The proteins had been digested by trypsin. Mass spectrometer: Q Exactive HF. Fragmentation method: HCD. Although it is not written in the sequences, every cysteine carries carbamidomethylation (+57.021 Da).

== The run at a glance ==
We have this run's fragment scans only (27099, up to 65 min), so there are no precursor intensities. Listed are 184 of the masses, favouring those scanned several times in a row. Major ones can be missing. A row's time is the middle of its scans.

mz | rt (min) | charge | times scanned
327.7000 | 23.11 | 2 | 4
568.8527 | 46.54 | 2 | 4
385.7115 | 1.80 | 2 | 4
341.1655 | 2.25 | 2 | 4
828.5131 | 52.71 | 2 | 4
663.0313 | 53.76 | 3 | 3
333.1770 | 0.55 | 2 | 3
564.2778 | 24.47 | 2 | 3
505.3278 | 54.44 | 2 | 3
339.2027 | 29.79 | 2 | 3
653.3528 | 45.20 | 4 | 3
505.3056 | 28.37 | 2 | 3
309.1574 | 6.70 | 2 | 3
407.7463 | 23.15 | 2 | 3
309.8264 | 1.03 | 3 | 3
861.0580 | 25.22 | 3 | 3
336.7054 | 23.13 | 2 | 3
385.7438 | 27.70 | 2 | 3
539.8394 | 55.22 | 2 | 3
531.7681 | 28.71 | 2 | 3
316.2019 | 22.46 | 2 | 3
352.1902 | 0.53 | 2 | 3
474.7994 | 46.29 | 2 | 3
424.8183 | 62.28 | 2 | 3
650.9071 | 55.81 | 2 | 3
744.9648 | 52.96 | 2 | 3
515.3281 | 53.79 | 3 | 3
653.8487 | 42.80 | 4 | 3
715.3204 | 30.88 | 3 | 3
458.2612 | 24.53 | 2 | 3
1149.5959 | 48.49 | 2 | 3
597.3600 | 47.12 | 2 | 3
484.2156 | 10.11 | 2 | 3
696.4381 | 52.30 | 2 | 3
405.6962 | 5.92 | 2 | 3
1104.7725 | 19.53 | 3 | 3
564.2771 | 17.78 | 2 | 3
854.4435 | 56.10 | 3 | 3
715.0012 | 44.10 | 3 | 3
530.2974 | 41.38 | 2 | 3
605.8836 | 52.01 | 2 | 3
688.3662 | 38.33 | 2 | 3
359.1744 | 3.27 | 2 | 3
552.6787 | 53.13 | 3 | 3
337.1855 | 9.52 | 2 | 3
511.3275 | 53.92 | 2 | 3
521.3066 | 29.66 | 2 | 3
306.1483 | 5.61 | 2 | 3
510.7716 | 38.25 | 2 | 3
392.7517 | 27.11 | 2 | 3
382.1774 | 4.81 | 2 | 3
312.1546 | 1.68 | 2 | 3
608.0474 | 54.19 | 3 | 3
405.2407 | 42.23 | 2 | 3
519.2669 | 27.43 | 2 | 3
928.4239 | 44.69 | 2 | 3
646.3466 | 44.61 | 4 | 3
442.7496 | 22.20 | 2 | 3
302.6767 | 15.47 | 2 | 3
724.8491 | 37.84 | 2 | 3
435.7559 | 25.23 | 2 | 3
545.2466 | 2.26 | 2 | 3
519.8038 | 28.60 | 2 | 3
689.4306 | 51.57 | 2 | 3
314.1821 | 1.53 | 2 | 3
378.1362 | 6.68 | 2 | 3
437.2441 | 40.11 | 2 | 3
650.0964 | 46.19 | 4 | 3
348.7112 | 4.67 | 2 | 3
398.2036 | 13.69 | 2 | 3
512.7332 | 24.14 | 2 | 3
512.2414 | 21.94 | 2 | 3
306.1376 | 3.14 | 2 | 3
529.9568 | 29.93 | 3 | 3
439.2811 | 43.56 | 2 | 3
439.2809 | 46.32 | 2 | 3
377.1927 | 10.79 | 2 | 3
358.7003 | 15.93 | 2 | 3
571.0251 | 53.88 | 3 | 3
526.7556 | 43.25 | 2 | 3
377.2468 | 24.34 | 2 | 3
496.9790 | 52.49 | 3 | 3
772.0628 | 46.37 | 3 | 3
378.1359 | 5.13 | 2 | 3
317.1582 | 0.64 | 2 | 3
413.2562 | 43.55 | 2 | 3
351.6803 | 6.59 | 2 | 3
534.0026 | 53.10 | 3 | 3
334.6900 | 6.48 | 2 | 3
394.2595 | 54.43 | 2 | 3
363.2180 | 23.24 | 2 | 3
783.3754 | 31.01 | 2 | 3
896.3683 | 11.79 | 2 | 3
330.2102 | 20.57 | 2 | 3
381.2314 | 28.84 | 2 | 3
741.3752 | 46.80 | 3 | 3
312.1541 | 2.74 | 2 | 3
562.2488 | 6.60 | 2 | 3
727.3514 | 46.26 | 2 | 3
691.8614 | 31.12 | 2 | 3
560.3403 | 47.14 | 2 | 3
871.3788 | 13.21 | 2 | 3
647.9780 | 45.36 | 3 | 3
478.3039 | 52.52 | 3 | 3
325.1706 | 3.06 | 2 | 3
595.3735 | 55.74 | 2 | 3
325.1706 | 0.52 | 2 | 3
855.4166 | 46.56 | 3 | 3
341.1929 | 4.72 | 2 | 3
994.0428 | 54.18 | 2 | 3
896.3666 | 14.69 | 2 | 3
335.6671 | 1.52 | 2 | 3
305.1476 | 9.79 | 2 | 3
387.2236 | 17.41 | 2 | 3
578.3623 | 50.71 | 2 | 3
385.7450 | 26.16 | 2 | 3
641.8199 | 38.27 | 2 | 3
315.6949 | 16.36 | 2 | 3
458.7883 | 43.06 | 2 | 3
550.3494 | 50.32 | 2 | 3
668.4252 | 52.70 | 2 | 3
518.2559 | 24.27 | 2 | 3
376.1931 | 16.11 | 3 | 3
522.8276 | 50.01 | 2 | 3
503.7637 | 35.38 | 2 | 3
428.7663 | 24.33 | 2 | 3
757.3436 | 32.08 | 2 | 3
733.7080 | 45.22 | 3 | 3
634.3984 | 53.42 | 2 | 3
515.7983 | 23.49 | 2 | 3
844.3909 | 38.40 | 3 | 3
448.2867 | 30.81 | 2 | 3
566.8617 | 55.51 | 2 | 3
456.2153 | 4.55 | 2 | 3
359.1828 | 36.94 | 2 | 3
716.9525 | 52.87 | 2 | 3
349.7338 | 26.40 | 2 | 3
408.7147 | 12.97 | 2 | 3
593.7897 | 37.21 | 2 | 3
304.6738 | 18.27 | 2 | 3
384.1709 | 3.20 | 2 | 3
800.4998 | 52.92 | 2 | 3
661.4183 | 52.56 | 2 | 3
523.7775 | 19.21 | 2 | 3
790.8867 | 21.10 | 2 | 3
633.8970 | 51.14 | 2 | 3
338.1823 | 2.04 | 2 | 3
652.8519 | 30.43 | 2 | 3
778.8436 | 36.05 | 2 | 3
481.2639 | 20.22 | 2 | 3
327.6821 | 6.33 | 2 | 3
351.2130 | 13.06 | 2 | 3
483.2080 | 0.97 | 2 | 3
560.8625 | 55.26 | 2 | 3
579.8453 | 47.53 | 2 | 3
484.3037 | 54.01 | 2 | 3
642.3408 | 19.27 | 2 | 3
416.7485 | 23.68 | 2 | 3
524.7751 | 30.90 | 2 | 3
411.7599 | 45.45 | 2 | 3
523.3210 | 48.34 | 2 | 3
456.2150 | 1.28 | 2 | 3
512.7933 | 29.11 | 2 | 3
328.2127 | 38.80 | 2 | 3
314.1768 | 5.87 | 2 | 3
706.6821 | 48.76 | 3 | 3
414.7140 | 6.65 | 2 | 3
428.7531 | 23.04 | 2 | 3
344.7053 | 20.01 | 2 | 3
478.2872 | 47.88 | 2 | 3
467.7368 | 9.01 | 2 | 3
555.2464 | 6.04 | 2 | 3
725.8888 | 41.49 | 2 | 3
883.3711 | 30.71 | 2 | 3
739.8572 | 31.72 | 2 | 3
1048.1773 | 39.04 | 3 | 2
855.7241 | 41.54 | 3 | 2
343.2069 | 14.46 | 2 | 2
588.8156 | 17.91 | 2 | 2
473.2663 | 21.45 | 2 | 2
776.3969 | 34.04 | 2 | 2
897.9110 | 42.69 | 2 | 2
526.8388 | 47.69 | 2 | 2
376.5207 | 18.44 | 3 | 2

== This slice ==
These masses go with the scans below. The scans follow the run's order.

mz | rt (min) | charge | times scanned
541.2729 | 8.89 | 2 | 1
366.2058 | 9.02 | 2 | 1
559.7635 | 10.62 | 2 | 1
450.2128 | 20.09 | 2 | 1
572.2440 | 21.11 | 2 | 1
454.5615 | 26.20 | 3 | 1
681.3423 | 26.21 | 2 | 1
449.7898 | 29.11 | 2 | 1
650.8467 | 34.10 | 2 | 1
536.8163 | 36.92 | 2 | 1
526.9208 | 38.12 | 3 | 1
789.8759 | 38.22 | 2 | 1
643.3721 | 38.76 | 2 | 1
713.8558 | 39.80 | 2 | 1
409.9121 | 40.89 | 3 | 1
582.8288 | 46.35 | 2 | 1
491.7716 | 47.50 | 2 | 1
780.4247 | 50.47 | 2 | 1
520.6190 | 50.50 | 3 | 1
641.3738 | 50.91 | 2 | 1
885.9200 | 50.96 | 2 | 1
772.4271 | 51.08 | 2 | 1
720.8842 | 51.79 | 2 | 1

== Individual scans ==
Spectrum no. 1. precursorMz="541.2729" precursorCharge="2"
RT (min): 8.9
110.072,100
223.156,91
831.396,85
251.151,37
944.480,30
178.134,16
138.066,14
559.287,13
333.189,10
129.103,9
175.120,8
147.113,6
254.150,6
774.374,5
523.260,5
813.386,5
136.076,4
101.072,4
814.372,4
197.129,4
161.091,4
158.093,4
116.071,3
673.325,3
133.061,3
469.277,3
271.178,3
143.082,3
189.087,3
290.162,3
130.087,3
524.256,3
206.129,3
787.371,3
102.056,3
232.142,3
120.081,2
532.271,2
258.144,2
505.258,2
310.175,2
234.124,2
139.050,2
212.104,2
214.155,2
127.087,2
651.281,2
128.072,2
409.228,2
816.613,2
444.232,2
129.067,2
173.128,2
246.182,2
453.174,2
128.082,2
Candidate sequences:
#1 HIGTNPETGR (99%)
Fragment ions:
Imm-E: 102.056
Imm-H: 110.072
y1-NH3: 158.093
y1: 175.120
int NP: 212.104
a2: 223.156
y2: 232.142
b2: 251.151
b3-H2O: 290.162
y3: 333.189
b4: 409.228
b5-H2O: 505.258
b5: 523.260
precursor-H2O(2+): 532.271
y5: 559.287
y6: 673.325
y7: 774.374
y8-H2O: 813.386
y8-NH3: 814.372
y8: 831.396
y9: 944.480

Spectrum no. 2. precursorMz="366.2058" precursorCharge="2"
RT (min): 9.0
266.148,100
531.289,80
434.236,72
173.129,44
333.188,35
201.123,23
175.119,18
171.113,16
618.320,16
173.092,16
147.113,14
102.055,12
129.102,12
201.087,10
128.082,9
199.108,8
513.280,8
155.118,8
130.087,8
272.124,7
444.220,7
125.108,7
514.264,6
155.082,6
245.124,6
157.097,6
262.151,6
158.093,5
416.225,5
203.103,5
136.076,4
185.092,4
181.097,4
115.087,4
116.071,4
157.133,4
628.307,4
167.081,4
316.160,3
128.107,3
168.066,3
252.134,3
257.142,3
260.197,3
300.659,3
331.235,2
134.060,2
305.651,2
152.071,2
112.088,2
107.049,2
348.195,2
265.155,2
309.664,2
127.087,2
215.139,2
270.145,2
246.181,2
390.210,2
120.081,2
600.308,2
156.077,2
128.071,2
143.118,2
Candidate sequences:
#1 LSPTASR (98%)
Fragment ions:
Imm-R-NH3: 112.088
int TA-H2O: 155.082
int SP-CO: 157.097
y1-NH3: 158.093
int SP-H2O: 167.081
int PT-CO: 171.113
int TA: 173.092
a2: 173.129
y1: 175.119
int PT-H2O: 181.097
int SP: 185.092
int PT: 199.108
b2: 201.123
y2-NH3: 245.124
int PTA-H2O: 252.134
y5-H2O(2+): 257.142
y2: 262.151
y5(2+): 266.148
int PTA: 270.145
y6-H2O(2+): 300.659
y6(2+): 309.664
y3-NH3: 316.160
y3: 333.188
y4-H2O: 416.225
y4: 434.236
y5-H2O: 513.280
y5-NH3: 514.264
y5: 531.289
y6-H2O: 600.308
y6: 618.320

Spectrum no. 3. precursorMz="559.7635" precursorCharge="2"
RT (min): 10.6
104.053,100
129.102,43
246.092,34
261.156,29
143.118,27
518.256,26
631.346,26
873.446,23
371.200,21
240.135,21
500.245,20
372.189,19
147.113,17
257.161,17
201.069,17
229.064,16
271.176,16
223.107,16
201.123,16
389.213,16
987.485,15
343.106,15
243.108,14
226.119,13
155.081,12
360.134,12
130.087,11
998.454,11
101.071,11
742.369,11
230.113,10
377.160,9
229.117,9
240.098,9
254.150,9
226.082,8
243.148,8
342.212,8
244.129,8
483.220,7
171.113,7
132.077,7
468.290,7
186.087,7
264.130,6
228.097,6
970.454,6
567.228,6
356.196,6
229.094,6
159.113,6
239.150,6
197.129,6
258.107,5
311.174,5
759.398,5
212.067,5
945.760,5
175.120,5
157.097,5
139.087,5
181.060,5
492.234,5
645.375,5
Candidate sequences:
#1 MNNQLEQNK (90%)
Fragment ions:
Imm-Q: 101.071
Imm-M: 104.053
y1-H2O: 129.102
y1-NH3: 130.087
y1: 147.113
b2-NH3: 229.064
int NN: 229.094
int EQ-CO: 230.113
int EQ-H2O: 240.098
int NQ: 243.108
y2-NH3: 244.129
b2: 246.092
int EQ: 258.107
y2: 261.156
b3-NH3: 343.106
int NQL: 356.196
b3: 360.134
y6-H2O(2+): 371.200
y3-NH3: 372.189
y3: 389.213
y4-H2O: 500.245
y4: 518.256
y5: 631.346
y6-NH3: 742.369
y6: 759.398
y7: 873.446
y8-NH3: 970.454
y8: 987.485

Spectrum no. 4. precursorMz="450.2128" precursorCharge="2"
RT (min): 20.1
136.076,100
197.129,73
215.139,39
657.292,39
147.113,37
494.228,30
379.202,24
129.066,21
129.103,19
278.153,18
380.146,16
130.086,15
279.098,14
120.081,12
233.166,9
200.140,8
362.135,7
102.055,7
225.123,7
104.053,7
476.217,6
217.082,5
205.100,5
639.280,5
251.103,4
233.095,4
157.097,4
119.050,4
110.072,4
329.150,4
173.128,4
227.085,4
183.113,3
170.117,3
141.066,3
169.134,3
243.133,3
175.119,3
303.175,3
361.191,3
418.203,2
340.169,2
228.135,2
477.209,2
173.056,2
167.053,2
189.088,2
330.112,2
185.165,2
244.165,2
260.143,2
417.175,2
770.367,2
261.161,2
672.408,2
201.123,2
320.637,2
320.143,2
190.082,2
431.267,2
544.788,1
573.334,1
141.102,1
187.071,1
Candidate sequences:
#1 EIYDTMK (99%)
Fragment ions:
a1: 102.055
Imm-M: 104.053
y1-H2O: 129.103
y1-NH3: 130.086
Imm-Y: 136.076
y1: 147.113
int DT-CO: 189.088
int TM-CO: 205.100
a2: 215.139
int DT: 217.082
b2-H2O: 225.123
int TM: 233.095
b2: 243.133
int YD-CO: 251.103
y2-H2O: 260.143
y2: 278.153
int YD: 279.098
y5-H2O(2+): 320.143
y5-NH3(2+): 320.637
y5(2+): 329.150
y3-H2O: 361.191
int YDT-H2O: 362.135
y3: 379.202
int YDT: 380.146
y4-H2O: 476.217
y4: 494.228
y5-H2O: 639.280
y5: 657.292

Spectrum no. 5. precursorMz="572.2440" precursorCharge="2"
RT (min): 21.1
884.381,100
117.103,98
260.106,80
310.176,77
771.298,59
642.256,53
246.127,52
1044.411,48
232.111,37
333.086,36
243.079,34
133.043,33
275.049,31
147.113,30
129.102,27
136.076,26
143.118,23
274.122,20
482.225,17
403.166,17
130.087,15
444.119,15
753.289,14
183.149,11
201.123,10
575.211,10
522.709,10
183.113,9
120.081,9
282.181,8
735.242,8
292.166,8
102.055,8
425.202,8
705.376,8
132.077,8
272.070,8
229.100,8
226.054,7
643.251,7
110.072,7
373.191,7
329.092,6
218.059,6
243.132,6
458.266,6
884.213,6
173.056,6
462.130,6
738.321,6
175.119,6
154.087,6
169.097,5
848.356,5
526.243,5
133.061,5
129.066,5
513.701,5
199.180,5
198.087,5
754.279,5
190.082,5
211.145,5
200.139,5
Candidate sequences:
#1 VCLECGDYK (99%)
Fragment ions:
Imm-E: 102.055
y1-H2O: 129.102
y1-NH3: 130.087
Imm-C(cam): 133.043
Imm-Y: 136.076
y1: 147.113
int GD: 173.056
int CG: 218.059
a2: 232.111
int LE: 243.132
int CL-CO: 246.127
b2: 260.106
int CL: 274.122
y2-H2O: 292.166
y2: 310.176
int CGD: 333.086
b3: 373.191
int CLE: 403.166
y3: 425.202
int ECGD: 462.130
y4: 482.225
y8-H2O(2+): 513.701
y8(2+): 522.709
y5: 642.256
y6-H2O: 753.289
y6: 771.298
y7: 884.381
y8: 1044.411

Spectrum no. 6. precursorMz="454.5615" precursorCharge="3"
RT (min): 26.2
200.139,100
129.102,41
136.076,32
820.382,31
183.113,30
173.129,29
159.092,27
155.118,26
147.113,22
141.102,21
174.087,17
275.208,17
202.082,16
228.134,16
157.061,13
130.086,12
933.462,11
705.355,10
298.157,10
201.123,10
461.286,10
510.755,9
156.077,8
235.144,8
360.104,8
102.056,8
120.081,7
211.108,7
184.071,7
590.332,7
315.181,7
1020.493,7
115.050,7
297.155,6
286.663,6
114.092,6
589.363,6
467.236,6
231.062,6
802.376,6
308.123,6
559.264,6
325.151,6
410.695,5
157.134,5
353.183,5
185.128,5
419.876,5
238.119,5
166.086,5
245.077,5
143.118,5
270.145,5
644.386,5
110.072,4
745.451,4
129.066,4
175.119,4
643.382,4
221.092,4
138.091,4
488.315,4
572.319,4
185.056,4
Candidate sequences:
#1 NINSLDDEWKK (99%)
Fragment ions:
Imm-E: 102.056
y1-H2O: 129.102
y1-NH3: 130.086
y1: 147.113
Imm-W: 159.092
int SL-CO: 173.129
int NS-CO: 174.087
int SL-H2O: 183.113
int NS-H2O: 184.071
a2: 200.139
int SL: 201.123
int NS: 202.082
b2-NH3: 211.108
b2: 228.134
int DD: 231.062
int DE: 245.077
y2: 275.208
y4-H2O(2+): 286.663
int WK: 315.181
b3-NH3: 325.151
y5(2+): 353.183
int DDE: 360.104
y6(2+): 410.695
y3: 461.286
y7(2+): 467.236
y8(2+): 510.755
y9-NH3(2+): 559.264
y4-H2O: 572.319
y4: 590.332
y5: 705.355
y6-H2O: 802.376
y6: 820.382
y7: 933.462
y8: 1020.493

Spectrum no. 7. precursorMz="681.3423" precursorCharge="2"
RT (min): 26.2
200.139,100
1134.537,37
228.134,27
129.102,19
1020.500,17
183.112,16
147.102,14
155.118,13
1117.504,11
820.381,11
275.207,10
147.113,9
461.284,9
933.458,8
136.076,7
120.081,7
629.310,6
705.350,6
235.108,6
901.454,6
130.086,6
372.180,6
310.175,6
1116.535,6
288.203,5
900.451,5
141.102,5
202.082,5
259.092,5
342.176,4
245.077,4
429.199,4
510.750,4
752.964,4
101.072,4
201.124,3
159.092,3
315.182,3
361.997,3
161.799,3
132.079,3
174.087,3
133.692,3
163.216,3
Same neutral mass as scan 6, at another charge and at about the same time. Shared peaks include that scan's y1, y2, y3, y5, y6, y7, y8 and y8(2+).
Candidate sequences:
#1 NINSLDDEWKK (90%)
Fragment ions:
y1-H2O: 129.102
y1-NH3: 130.086
y1: 147.113
Imm-W: 159.092
int NS-CO: 174.087
int SL-H2O: 183.112
a2: 200.139
int SL: 201.124
int NS: 202.082
b2: 228.134
int DE: 245.077
y2: 275.207
int WK: 315.182
b3: 342.176
y3: 461.284
y8(2+): 510.750
y5: 705.350
y6: 820.381
y7: 933.458
y8: 1020.500
y9-H2O: 1116.535
y9-NH3: 1117.504
y9: 1134.537

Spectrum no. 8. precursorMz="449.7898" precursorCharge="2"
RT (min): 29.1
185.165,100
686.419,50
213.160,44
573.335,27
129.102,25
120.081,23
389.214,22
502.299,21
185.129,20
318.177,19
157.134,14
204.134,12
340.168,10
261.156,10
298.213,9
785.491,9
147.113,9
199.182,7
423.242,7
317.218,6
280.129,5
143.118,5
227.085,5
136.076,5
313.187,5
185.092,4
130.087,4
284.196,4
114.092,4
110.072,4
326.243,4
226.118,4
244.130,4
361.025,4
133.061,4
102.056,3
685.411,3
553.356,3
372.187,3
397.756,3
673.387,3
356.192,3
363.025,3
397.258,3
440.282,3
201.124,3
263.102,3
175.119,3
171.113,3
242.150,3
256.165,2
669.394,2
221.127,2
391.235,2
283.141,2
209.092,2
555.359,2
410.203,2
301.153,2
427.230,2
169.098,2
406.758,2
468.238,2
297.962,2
Candidate sequences:
#1 IVIAQINK (80%)
#2 IVIAIQNK (15%)
Fragment ions (top candidate):
y1-H2O: 129.102
y1-NH3: 130.087
y1: 147.113
int IA-CO: 157.134
int IA: 185.129
a2: 185.165
b2: 213.160
int QI: 242.150
y2-NH3: 244.130
y2: 261.156
int VIA: 284.196
int IAQ: 313.187
b3: 326.243
int QIN: 356.192
int AQIN: 427.230
y4: 502.299
y5: 573.335
y6-NH3: 669.394
y6: 686.419
y7: 785.491

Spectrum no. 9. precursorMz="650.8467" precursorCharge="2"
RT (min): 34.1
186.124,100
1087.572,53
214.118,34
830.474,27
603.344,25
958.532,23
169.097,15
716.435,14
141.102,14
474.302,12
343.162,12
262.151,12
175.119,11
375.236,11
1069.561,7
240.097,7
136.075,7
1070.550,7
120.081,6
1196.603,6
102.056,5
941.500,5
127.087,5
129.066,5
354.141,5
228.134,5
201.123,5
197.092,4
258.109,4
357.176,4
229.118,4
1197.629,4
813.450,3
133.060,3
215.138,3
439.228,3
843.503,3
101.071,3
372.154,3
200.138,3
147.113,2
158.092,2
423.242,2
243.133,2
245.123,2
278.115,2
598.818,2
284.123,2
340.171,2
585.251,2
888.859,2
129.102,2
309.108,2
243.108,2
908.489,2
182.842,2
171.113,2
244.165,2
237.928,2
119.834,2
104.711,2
Candidate sequences:
#1 NVEQNIEVLSR (99%)
Fragment ions:
Imm-Q: 101.071
Imm-E: 102.056
y1-NH3: 158.092
y1: 175.119
a2: 186.124
b2-NH3: 197.092
int NI-CO: 200.138
int LS: 201.123
b2: 214.118
int IE-CO: 215.138
int NI: 228.134
int VE: 229.118
int EQ-H2O: 240.097
int QN: 243.108
int IE: 243.133
y2-NH3: 245.123
int EQ: 258.109
y2: 262.151
b3: 343.162
int EQN-H2O: 354.141
int VEQ: 357.176
int EQN: 372.154
y3: 375.236
y4: 474.302
y5: 603.344
y6: 716.435
y7-NH3: 813.450
y7: 830.474
y8-NH3: 941.500
y8: 958.532
y9-H2O: 1069.561
y9-NH3: 1070.550
y9: 1087.572

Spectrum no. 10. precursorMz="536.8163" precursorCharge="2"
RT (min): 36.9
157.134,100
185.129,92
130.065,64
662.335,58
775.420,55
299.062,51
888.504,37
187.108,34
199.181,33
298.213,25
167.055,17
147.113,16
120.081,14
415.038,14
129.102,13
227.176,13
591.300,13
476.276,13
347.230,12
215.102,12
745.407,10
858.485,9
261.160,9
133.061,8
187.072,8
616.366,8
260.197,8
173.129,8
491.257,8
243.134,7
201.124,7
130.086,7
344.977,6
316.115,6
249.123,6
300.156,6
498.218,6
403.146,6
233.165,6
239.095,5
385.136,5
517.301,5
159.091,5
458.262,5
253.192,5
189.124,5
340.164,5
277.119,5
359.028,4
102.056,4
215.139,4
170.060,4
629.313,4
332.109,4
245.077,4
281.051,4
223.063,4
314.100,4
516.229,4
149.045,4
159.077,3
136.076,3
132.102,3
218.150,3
Candidate sequences:
#1 ALLLADESLK (99%)
Fragment ions:
Imm-E: 102.056
y1-H2O: 129.102
y1-NH3: 130.086
y1: 147.113
a2: 157.134
int AD-CO: 159.077
int SL-CO: 173.129
b2: 185.129
int AD: 187.072
int LL-CO: 199.181
int SL: 201.124
int LL: 227.176
int DE: 245.077
y2: 260.197
b3: 298.213
int LAD: 300.156
int DES-H2O: 314.100
int ADE: 316.115
int DES: 332.109
y3: 347.230
int ADES: 403.146
y4-H2O: 458.262
y4: 476.276
y5: 591.300
y6: 662.335
y7: 775.420
y8: 888.504

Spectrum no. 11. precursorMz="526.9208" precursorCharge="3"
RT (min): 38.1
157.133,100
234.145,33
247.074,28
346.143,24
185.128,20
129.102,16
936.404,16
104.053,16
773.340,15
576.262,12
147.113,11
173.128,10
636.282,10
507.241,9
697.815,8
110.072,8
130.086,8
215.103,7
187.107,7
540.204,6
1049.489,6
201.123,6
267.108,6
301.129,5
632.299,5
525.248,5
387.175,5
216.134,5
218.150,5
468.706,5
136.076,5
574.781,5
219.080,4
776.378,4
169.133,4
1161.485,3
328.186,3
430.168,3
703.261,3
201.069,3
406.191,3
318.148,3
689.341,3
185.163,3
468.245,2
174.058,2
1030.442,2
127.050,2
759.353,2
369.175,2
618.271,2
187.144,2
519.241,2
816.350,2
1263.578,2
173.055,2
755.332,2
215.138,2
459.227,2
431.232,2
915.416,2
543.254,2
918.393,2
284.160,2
Candidate sequences:
#1 AIMDVLYHETGDSK (99%)
Fragment ions:
Imm-M: 104.053
Imm-H: 110.072
y1-H2O: 129.102
y1-NH3: 130.086
Imm-Y: 136.076
y1: 147.113
a2: 157.133
int GD: 173.055
b2: 185.128
int DV-CO: 187.107
int DV: 215.103
y2-H2O: 216.134
int MD-CO: 219.080
y2: 234.145
int MD: 247.074
int HE: 267.108
int YH: 301.129
int DVL: 328.186
int MDV: 346.143
y7(2+): 387.175
y4: 406.191
int YHE: 430.168
int IMDV: 459.227
y8(2+): 468.706
y5: 507.241
y9(2+): 525.248
int LYHE: 543.254
y10(2+): 574.781
y6-H2O: 618.271
y11(2+): 632.299
y6: 636.282
y12(2+): 697.815
y7-H2O: 755.332
y7: 773.340
y8-H2O: 918.393
y8: 936.404
y9: 1049.489
y11: 1263.578

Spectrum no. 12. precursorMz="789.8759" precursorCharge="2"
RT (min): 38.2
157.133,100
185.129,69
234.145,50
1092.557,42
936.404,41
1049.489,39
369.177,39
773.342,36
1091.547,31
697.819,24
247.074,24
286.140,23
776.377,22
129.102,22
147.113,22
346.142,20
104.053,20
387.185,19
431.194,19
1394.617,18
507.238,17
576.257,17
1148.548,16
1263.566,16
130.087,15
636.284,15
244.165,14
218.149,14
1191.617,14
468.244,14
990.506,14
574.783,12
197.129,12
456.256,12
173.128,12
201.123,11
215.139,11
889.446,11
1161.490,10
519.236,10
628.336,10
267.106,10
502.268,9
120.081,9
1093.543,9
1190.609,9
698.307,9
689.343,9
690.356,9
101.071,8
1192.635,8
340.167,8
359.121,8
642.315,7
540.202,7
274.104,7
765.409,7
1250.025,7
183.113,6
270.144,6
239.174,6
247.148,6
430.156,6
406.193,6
The same neutral mass as scan 11, in a different charge state and at about the same time. Shared peaks include that scan's y4, y5, y6, y7, y8, y9, y10(2+) and y12(2+).
Candidate sequences:
#1 AIMDVLYHETGDSK (99%)
Fragment ions:
Imm-M: 104.053
y1-H2O: 129.102
y1-NH3: 130.087
y1: 147.113
a2: 157.133
b2: 185.129
y2: 234.145
int MD: 247.074
int HE: 267.106
int TGD: 274.104
int MDV: 346.142
y4: 406.193
b4: 431.194
y5: 507.238
y10(2+): 574.783
y6: 636.284
y12(2+): 697.819
y7: 773.342
y8: 936.404
y9: 1049.489
y10: 1148.548
y12: 1394.617

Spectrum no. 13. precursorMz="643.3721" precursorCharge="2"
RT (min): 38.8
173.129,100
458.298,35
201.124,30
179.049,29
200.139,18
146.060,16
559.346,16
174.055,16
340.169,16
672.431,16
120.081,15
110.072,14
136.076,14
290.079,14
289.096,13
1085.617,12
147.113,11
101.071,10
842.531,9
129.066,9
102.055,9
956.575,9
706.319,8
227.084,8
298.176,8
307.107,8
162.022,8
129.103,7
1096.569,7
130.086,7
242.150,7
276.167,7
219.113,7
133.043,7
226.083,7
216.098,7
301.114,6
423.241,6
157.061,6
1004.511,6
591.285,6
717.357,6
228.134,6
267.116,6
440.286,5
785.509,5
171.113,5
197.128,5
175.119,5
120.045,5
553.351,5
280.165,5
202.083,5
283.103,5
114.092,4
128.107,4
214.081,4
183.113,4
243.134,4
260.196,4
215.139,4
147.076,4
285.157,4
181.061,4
Candidate sequences:
#1 SIENGLLTPTLK (99%)
Fragment ions:
Imm-E: 102.055
y1-H2O: 129.103
y1-NH3: 130.086
y1: 147.113
a2: 173.129
b2-H2O: 183.113
b2: 201.124
y2: 260.196
int ENG-H2O: 283.103
int NGL: 285.157
int ENG: 301.114
y4-H2O: 440.286
y4: 458.298
y5: 559.346
y6: 672.431
y7: 785.509
y8: 842.531
y9: 956.575
y10: 1085.617

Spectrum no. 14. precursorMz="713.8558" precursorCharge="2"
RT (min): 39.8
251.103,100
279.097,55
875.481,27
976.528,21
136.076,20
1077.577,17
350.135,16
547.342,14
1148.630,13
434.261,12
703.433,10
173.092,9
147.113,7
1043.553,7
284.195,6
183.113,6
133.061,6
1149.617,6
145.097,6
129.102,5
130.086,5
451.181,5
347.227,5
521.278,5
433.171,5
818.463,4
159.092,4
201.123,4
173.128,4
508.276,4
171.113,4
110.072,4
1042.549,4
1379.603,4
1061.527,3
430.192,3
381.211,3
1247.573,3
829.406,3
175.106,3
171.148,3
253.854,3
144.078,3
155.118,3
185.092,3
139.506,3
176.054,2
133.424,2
Candidate sequences:
#1 DYATTGDGVLSSLK (99%)
Fragment ions:
y1-H2O: 129.102
y1-NH3: 130.086
Imm-Y: 136.076
int AT-CO: 145.097
y1: 147.113
int AT: 173.092
int LS-CO: 173.128
int LS-H2O: 183.113
int LS: 201.123
a2: 251.103
b2: 279.097
y3: 347.227
b3: 350.135
b4-H2O: 433.171
y4: 434.261
b4: 451.181
y5: 547.342
y7: 703.433
y8: 818.463
y9: 875.481
y10: 976.528
y11: 1077.577

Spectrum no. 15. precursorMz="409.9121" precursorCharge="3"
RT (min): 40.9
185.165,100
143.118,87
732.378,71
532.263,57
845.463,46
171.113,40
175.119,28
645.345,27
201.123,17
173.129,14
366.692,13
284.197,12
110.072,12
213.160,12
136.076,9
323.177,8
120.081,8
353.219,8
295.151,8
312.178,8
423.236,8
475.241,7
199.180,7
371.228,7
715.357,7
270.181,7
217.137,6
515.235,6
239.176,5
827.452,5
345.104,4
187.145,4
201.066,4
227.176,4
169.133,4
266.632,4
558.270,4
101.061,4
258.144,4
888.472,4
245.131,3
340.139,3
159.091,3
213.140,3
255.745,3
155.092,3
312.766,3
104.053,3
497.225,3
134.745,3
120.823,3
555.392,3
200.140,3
Candidate sequences:
#1 VIGILSLGYHR (99%)
Fragment ions:
Imm-H: 110.072
Imm-Y: 136.076
int IG-CO: 143.118
int IG: 171.113
int LS-CO: 173.129
y1: 175.119
a2: 185.165
int IL-CO: 199.180
int LS: 201.123
b2: 213.160
int IL: 227.176
int SLG: 258.144
y4(2+): 266.632
b3: 270.181
int IGI: 284.197
y2-NH3: 295.151
y2: 312.178
y5(2+): 323.177
y6(2+): 366.692
int GILS: 371.228
y7(2+): 423.236
y3: 475.241
y4-NH3: 515.235
y4: 532.263
y5: 645.345
y6-NH3: 715.357
y6: 732.378
y7-H2O: 827.452
y7: 845.463

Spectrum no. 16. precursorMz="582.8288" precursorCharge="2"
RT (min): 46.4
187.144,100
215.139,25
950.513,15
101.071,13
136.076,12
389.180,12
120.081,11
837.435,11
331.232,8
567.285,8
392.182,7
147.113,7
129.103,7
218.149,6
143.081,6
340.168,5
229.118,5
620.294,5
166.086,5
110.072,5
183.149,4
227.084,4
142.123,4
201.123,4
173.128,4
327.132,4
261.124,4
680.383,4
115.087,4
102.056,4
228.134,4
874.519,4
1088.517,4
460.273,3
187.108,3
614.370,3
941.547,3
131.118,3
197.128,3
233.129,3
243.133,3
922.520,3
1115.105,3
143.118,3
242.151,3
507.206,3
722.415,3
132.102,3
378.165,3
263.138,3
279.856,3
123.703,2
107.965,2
Candidate sequences:
#1 TILDYVEIAK (99%)
Fragment ions:
Imm-E: 102.056
y1-H2O: 129.103
Imm-Y: 136.076
y1: 147.113
a2: 187.144
b2-H2O: 197.128
y2-NH3: 201.123
b2: 215.139
y2: 218.149
int LD: 229.118
int EI: 243.133
int YV: 263.138
y3: 331.232
int DYV: 378.165
int LDY: 392.182
y4: 460.273
int DYVE: 507.206
y6: 722.415
y7: 837.435
y8: 950.513

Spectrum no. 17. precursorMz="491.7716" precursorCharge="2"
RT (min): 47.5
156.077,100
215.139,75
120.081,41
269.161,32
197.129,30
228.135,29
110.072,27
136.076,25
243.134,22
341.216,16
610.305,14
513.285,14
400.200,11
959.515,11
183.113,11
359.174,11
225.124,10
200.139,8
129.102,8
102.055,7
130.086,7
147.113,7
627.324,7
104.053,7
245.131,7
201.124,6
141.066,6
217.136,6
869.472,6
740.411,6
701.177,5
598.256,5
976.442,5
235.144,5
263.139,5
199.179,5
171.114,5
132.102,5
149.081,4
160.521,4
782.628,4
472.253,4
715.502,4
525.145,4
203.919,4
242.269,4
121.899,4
Candidate sequences:
#1 ELLNLMIH (99%)
Fragment ions:
a1: 102.055
Imm-M: 104.053
Imm-H: 110.072
y1: 156.077
int LN-CO: 200.139
a2: 215.139
int LM-CO: 217.136
b2-H2O: 225.124
int LN: 228.135
b2: 243.134
int LM: 245.131
y2: 269.161
int LLN: 341.216
int NLM: 359.174
y3: 400.200
y4: 513.285
y5-NH3: 610.305
y5: 627.324
y6: 740.411

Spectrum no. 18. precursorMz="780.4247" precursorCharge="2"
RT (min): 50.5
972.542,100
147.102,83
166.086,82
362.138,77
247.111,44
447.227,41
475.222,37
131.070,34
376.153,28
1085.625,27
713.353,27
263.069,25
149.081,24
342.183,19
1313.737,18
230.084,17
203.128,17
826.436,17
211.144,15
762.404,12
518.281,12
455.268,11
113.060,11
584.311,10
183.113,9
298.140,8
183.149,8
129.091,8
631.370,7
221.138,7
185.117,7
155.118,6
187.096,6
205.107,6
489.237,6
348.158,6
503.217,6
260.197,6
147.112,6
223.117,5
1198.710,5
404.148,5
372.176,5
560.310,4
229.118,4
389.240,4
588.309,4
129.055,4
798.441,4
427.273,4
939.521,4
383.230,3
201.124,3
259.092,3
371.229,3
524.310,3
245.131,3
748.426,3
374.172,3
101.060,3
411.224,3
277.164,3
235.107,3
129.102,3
Candidate sequences:
#1 VM[+15.9949]DIIPIMIEEIK (99%)
Fragment ions:
y1-H2O: 129.102
y1: 147.112
b2-CH4SO: 183.113
b2: 247.111
y2: 260.197
b3-CH4SO: 298.140
int PIM: 342.183
b3: 362.138
y3-H2O: 371.229
int IEE: 372.176
int MIE: 374.172
int M[+15.9949]DI: 376.153
y3: 389.240
b4-CH4SO: 411.224
a4: 447.227
int IPIM: 455.268
b4: 475.222
int M[+15.9949]DII: 489.237
int MIEE: 503.217
y4: 518.281
b5-CH4SO: 524.310
a5: 560.310
int PIMIE: 584.311
b5: 588.309
y5: 631.370
int PIMIEE: 713.353
precursor-CH4SO(2+): 748.426
y6: 762.404
b7: 798.441
y8: 972.542
y9: 1085.625
y10: 1198.710
y11: 1313.737

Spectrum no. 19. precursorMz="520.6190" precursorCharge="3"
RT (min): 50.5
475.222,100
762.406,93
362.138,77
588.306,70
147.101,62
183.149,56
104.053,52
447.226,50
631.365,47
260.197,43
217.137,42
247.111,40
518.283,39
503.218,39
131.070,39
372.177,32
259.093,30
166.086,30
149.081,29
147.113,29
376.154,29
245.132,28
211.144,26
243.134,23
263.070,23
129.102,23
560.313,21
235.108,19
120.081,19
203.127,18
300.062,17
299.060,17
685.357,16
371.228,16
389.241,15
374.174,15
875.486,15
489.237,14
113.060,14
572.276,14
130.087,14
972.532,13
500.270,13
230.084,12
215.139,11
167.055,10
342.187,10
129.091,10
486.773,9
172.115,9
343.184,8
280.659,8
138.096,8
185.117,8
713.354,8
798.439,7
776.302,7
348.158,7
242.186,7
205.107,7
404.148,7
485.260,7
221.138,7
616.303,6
The same neutral mass as scan 18, in a different charge state and at about the same time. The peaks in common include scan 18's b7, y1, y2, y3, y4, y5, y6 and y8.
Candidate sequences:
#1 VM[+15.9949]DIIPIMIEEIK (99%)
Fragment ions:
Imm-M: 104.053
y1-H2O: 129.102
y1-NH3: 130.087
y1: 147.113
int IP-CO: 183.149
int IP: 211.144
int IE-CO: 215.139
int IM-CO: 217.137
y2-H2O: 242.186
int IE: 243.134
int IM: 245.132
b2: 247.111
int EE: 259.093
y2: 260.197
int M[+15.9949]D: 263.070
int PIM: 342.187
b3: 362.138
y3-H2O: 371.228
int IEE: 372.177
int MIE: 374.174
int M[+15.9949]DI: 376.154
y3: 389.241
a4: 447.226
b4: 475.222
int IEEI: 485.260
y8(2+): 486.773
int M[+15.9949]DII: 489.237
y4-H2O: 500.270
int MIEE: 503.218
y4: 518.283
a5: 560.313
b5: 588.306
y5: 631.365
b6: 685.357
int PIMIEE: 713.354
y6: 762.406
b7: 798.439
y7: 875.486
y8: 972.532

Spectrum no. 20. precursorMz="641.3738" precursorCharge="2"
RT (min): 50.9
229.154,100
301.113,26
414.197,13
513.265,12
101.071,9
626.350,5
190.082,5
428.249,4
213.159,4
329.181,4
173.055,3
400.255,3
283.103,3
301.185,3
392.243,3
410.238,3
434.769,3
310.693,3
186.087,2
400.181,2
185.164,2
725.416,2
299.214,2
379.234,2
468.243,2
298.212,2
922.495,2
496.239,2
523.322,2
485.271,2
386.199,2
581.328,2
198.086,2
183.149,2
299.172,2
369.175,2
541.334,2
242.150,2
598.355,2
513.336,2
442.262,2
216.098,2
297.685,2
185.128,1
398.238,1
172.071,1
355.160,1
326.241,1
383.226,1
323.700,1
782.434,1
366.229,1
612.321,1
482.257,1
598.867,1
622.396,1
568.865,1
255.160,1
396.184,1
Candidate sequences:
#1 DGQIVIVGTGLPL (99%)
Fragment ions:
Imm-Q: 101.071
b2: 173.055
int IV-CO: 185.164
int GQ: 186.087
int GTG-H2O: 198.086
int IV: 213.159
int GTG: 216.098
y2: 229.154
int QI: 242.150
b3-H2O: 283.103
int GQI: 299.172
b3: 301.113
int IVI: 326.241
int GTGL: 329.181
a4: 386.199
b4-H2O: 396.184
int GQIV: 398.238
b4: 414.197
a5: 485.271
b5-NH3: 496.239
b5: 513.265
a6: 598.355
b6: 626.350
b7: 725.416
b8: 782.434
b10-H2O: 922.495

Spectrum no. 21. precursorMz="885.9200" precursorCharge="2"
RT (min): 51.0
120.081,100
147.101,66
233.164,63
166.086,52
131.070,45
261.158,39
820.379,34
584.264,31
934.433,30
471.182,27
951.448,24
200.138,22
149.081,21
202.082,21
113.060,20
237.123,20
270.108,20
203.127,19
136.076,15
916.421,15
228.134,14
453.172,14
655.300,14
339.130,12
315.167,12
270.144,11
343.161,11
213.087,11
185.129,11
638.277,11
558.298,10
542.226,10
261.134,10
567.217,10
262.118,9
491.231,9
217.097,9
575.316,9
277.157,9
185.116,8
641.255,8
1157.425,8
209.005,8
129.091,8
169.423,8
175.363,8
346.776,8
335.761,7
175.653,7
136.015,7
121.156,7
Candidate sequences:
#1 FLSNLDFNPDGSNLAF (90%)
Fragment ions:
Imm-F: 120.081
y1: 166.086
int LA: 185.129
int NL-CO: 200.138
int SN: 202.082
int PD: 213.087
int NL: 228.134
a2: 233.164
y2: 237.123
b2: 261.158
int FN: 262.118
int PDG: 270.108
int LSN: 315.167
int NLD: 343.161
int PDGSN: 471.182
b5-NH3: 558.298
b5: 575.316
int PDGSNL: 584.264
y8: 820.379
y9-H2O: 916.421
y9: 934.433
b8: 951.448

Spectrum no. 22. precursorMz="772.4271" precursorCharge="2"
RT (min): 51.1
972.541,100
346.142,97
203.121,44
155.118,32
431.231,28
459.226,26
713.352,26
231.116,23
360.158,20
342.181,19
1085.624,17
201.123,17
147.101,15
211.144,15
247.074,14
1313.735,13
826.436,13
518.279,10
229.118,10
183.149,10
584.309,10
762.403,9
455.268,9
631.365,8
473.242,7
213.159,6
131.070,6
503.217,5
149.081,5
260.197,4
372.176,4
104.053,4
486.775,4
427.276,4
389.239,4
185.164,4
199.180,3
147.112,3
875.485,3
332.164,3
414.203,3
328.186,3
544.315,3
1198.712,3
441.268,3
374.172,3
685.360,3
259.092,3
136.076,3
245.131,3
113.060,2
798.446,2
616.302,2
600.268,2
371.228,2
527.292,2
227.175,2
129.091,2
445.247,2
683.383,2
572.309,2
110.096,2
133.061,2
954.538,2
Against scan 18, this peptide measures about 16.00 Da lighter. Shared peaks include scan 18's y3, y4, y5, y6, y8, y9, y10 and y11. Shifted by that mass: scan 18's b2 to 231.116, b3 to 346.142, b4 to 459.226, b5 to 572.309.
Candidate sequences:
#1 VMDIIPIMIEEIK (99%)
Fragment ions:
Imm-M: 104.053
y1: 147.112
int IP-CO: 183.149
int II-CO: 199.180
int DI-CO: 201.123
a2: 203.121
int IP: 211.144
int II: 227.175
int DI: 229.118
b2: 231.116
int IM: 245.131
int MD: 247.074
int EE: 259.092
y2: 260.197
b3: 346.142
int MDI: 360.158
y3-H2O: 371.228
int IEE: 372.176
int MIE: 374.172
y3: 389.239
a4: 431.231
int IPIM: 455.268
b4: 459.226
int MDII: 473.242
y8(2+): 486.775
int MIEE: 503.217
y4: 518.279
a5: 544.315
b5: 572.309
int PIMIE: 584.309
y5: 631.365
int PIMIEE: 713.352
y6: 762.403
y7: 875.485
y8-H2O: 954.538
y8: 972.541
y9: 1085.624
y10: 1198.712
y11: 1313.735

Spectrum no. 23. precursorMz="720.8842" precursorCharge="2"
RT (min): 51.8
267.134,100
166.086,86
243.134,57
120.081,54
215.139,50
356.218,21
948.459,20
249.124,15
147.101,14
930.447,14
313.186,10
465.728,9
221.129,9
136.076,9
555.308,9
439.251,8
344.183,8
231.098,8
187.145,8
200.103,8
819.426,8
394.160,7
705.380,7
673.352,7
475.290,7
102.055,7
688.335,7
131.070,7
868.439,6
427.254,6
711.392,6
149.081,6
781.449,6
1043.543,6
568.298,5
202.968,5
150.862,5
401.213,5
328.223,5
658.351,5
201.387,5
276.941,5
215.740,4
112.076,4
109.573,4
Candidate sequences:
#1 LELAQYTELLTF (99%)
Fragment ions:
Imm-E: 102.055
Imm-F: 120.081
Imm-Y: 136.076
y1: 166.086
int AQ: 200.103
a2: 215.139
int TE: 231.098
b2: 243.134
y2-H2O: 249.124
y2: 267.134
int LAQ: 313.186
a3: 328.223
int TEL: 344.183
b3: 356.218
int YTE: 394.160
b4: 427.254
y4-H2O: 475.290
b5: 555.308
y6-H2O: 705.380
b7: 819.426
y7-H2O: 868.439
b8-H2O: 930.447
b8: 948.459
b9-H2O: 1043.543

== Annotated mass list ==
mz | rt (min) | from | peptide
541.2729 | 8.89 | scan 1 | HIGTNPETGR
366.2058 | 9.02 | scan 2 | LSPTASR
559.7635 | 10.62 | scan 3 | MNNQLEQNK
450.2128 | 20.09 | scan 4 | EIYDTMK
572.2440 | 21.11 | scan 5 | VCLECGDYK
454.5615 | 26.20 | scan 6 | NINSLDDEWKK
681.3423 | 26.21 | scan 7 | NINSLDDEWKK
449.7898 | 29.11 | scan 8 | IVIAQINK (uncertain)
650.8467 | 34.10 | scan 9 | NVEQNIEVLSR
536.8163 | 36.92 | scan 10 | ALLLADESLK
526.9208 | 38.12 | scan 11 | AIMDVLYHETGDSK
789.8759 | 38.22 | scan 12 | AIMDVLYHETGDSK
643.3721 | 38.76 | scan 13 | SIENGLLTPTLK
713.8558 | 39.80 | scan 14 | DYATTGDGVLSSLK
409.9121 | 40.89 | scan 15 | VIGILSLGYHR
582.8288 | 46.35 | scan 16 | TILDYVEIAK
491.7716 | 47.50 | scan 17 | ELLNLMIH
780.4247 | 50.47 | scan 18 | VM[+15.9949]DIIPIMIEEIK
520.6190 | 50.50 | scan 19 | VM[+15.9949]DIIPIMIEEIK
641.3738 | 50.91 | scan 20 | DGQIVIVGTGLPL
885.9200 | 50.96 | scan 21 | FLSNLDFNPDGSNLAF
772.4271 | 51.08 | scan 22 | VMDIIPIMIEEIK
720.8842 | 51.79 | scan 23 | LELAQYTELLTF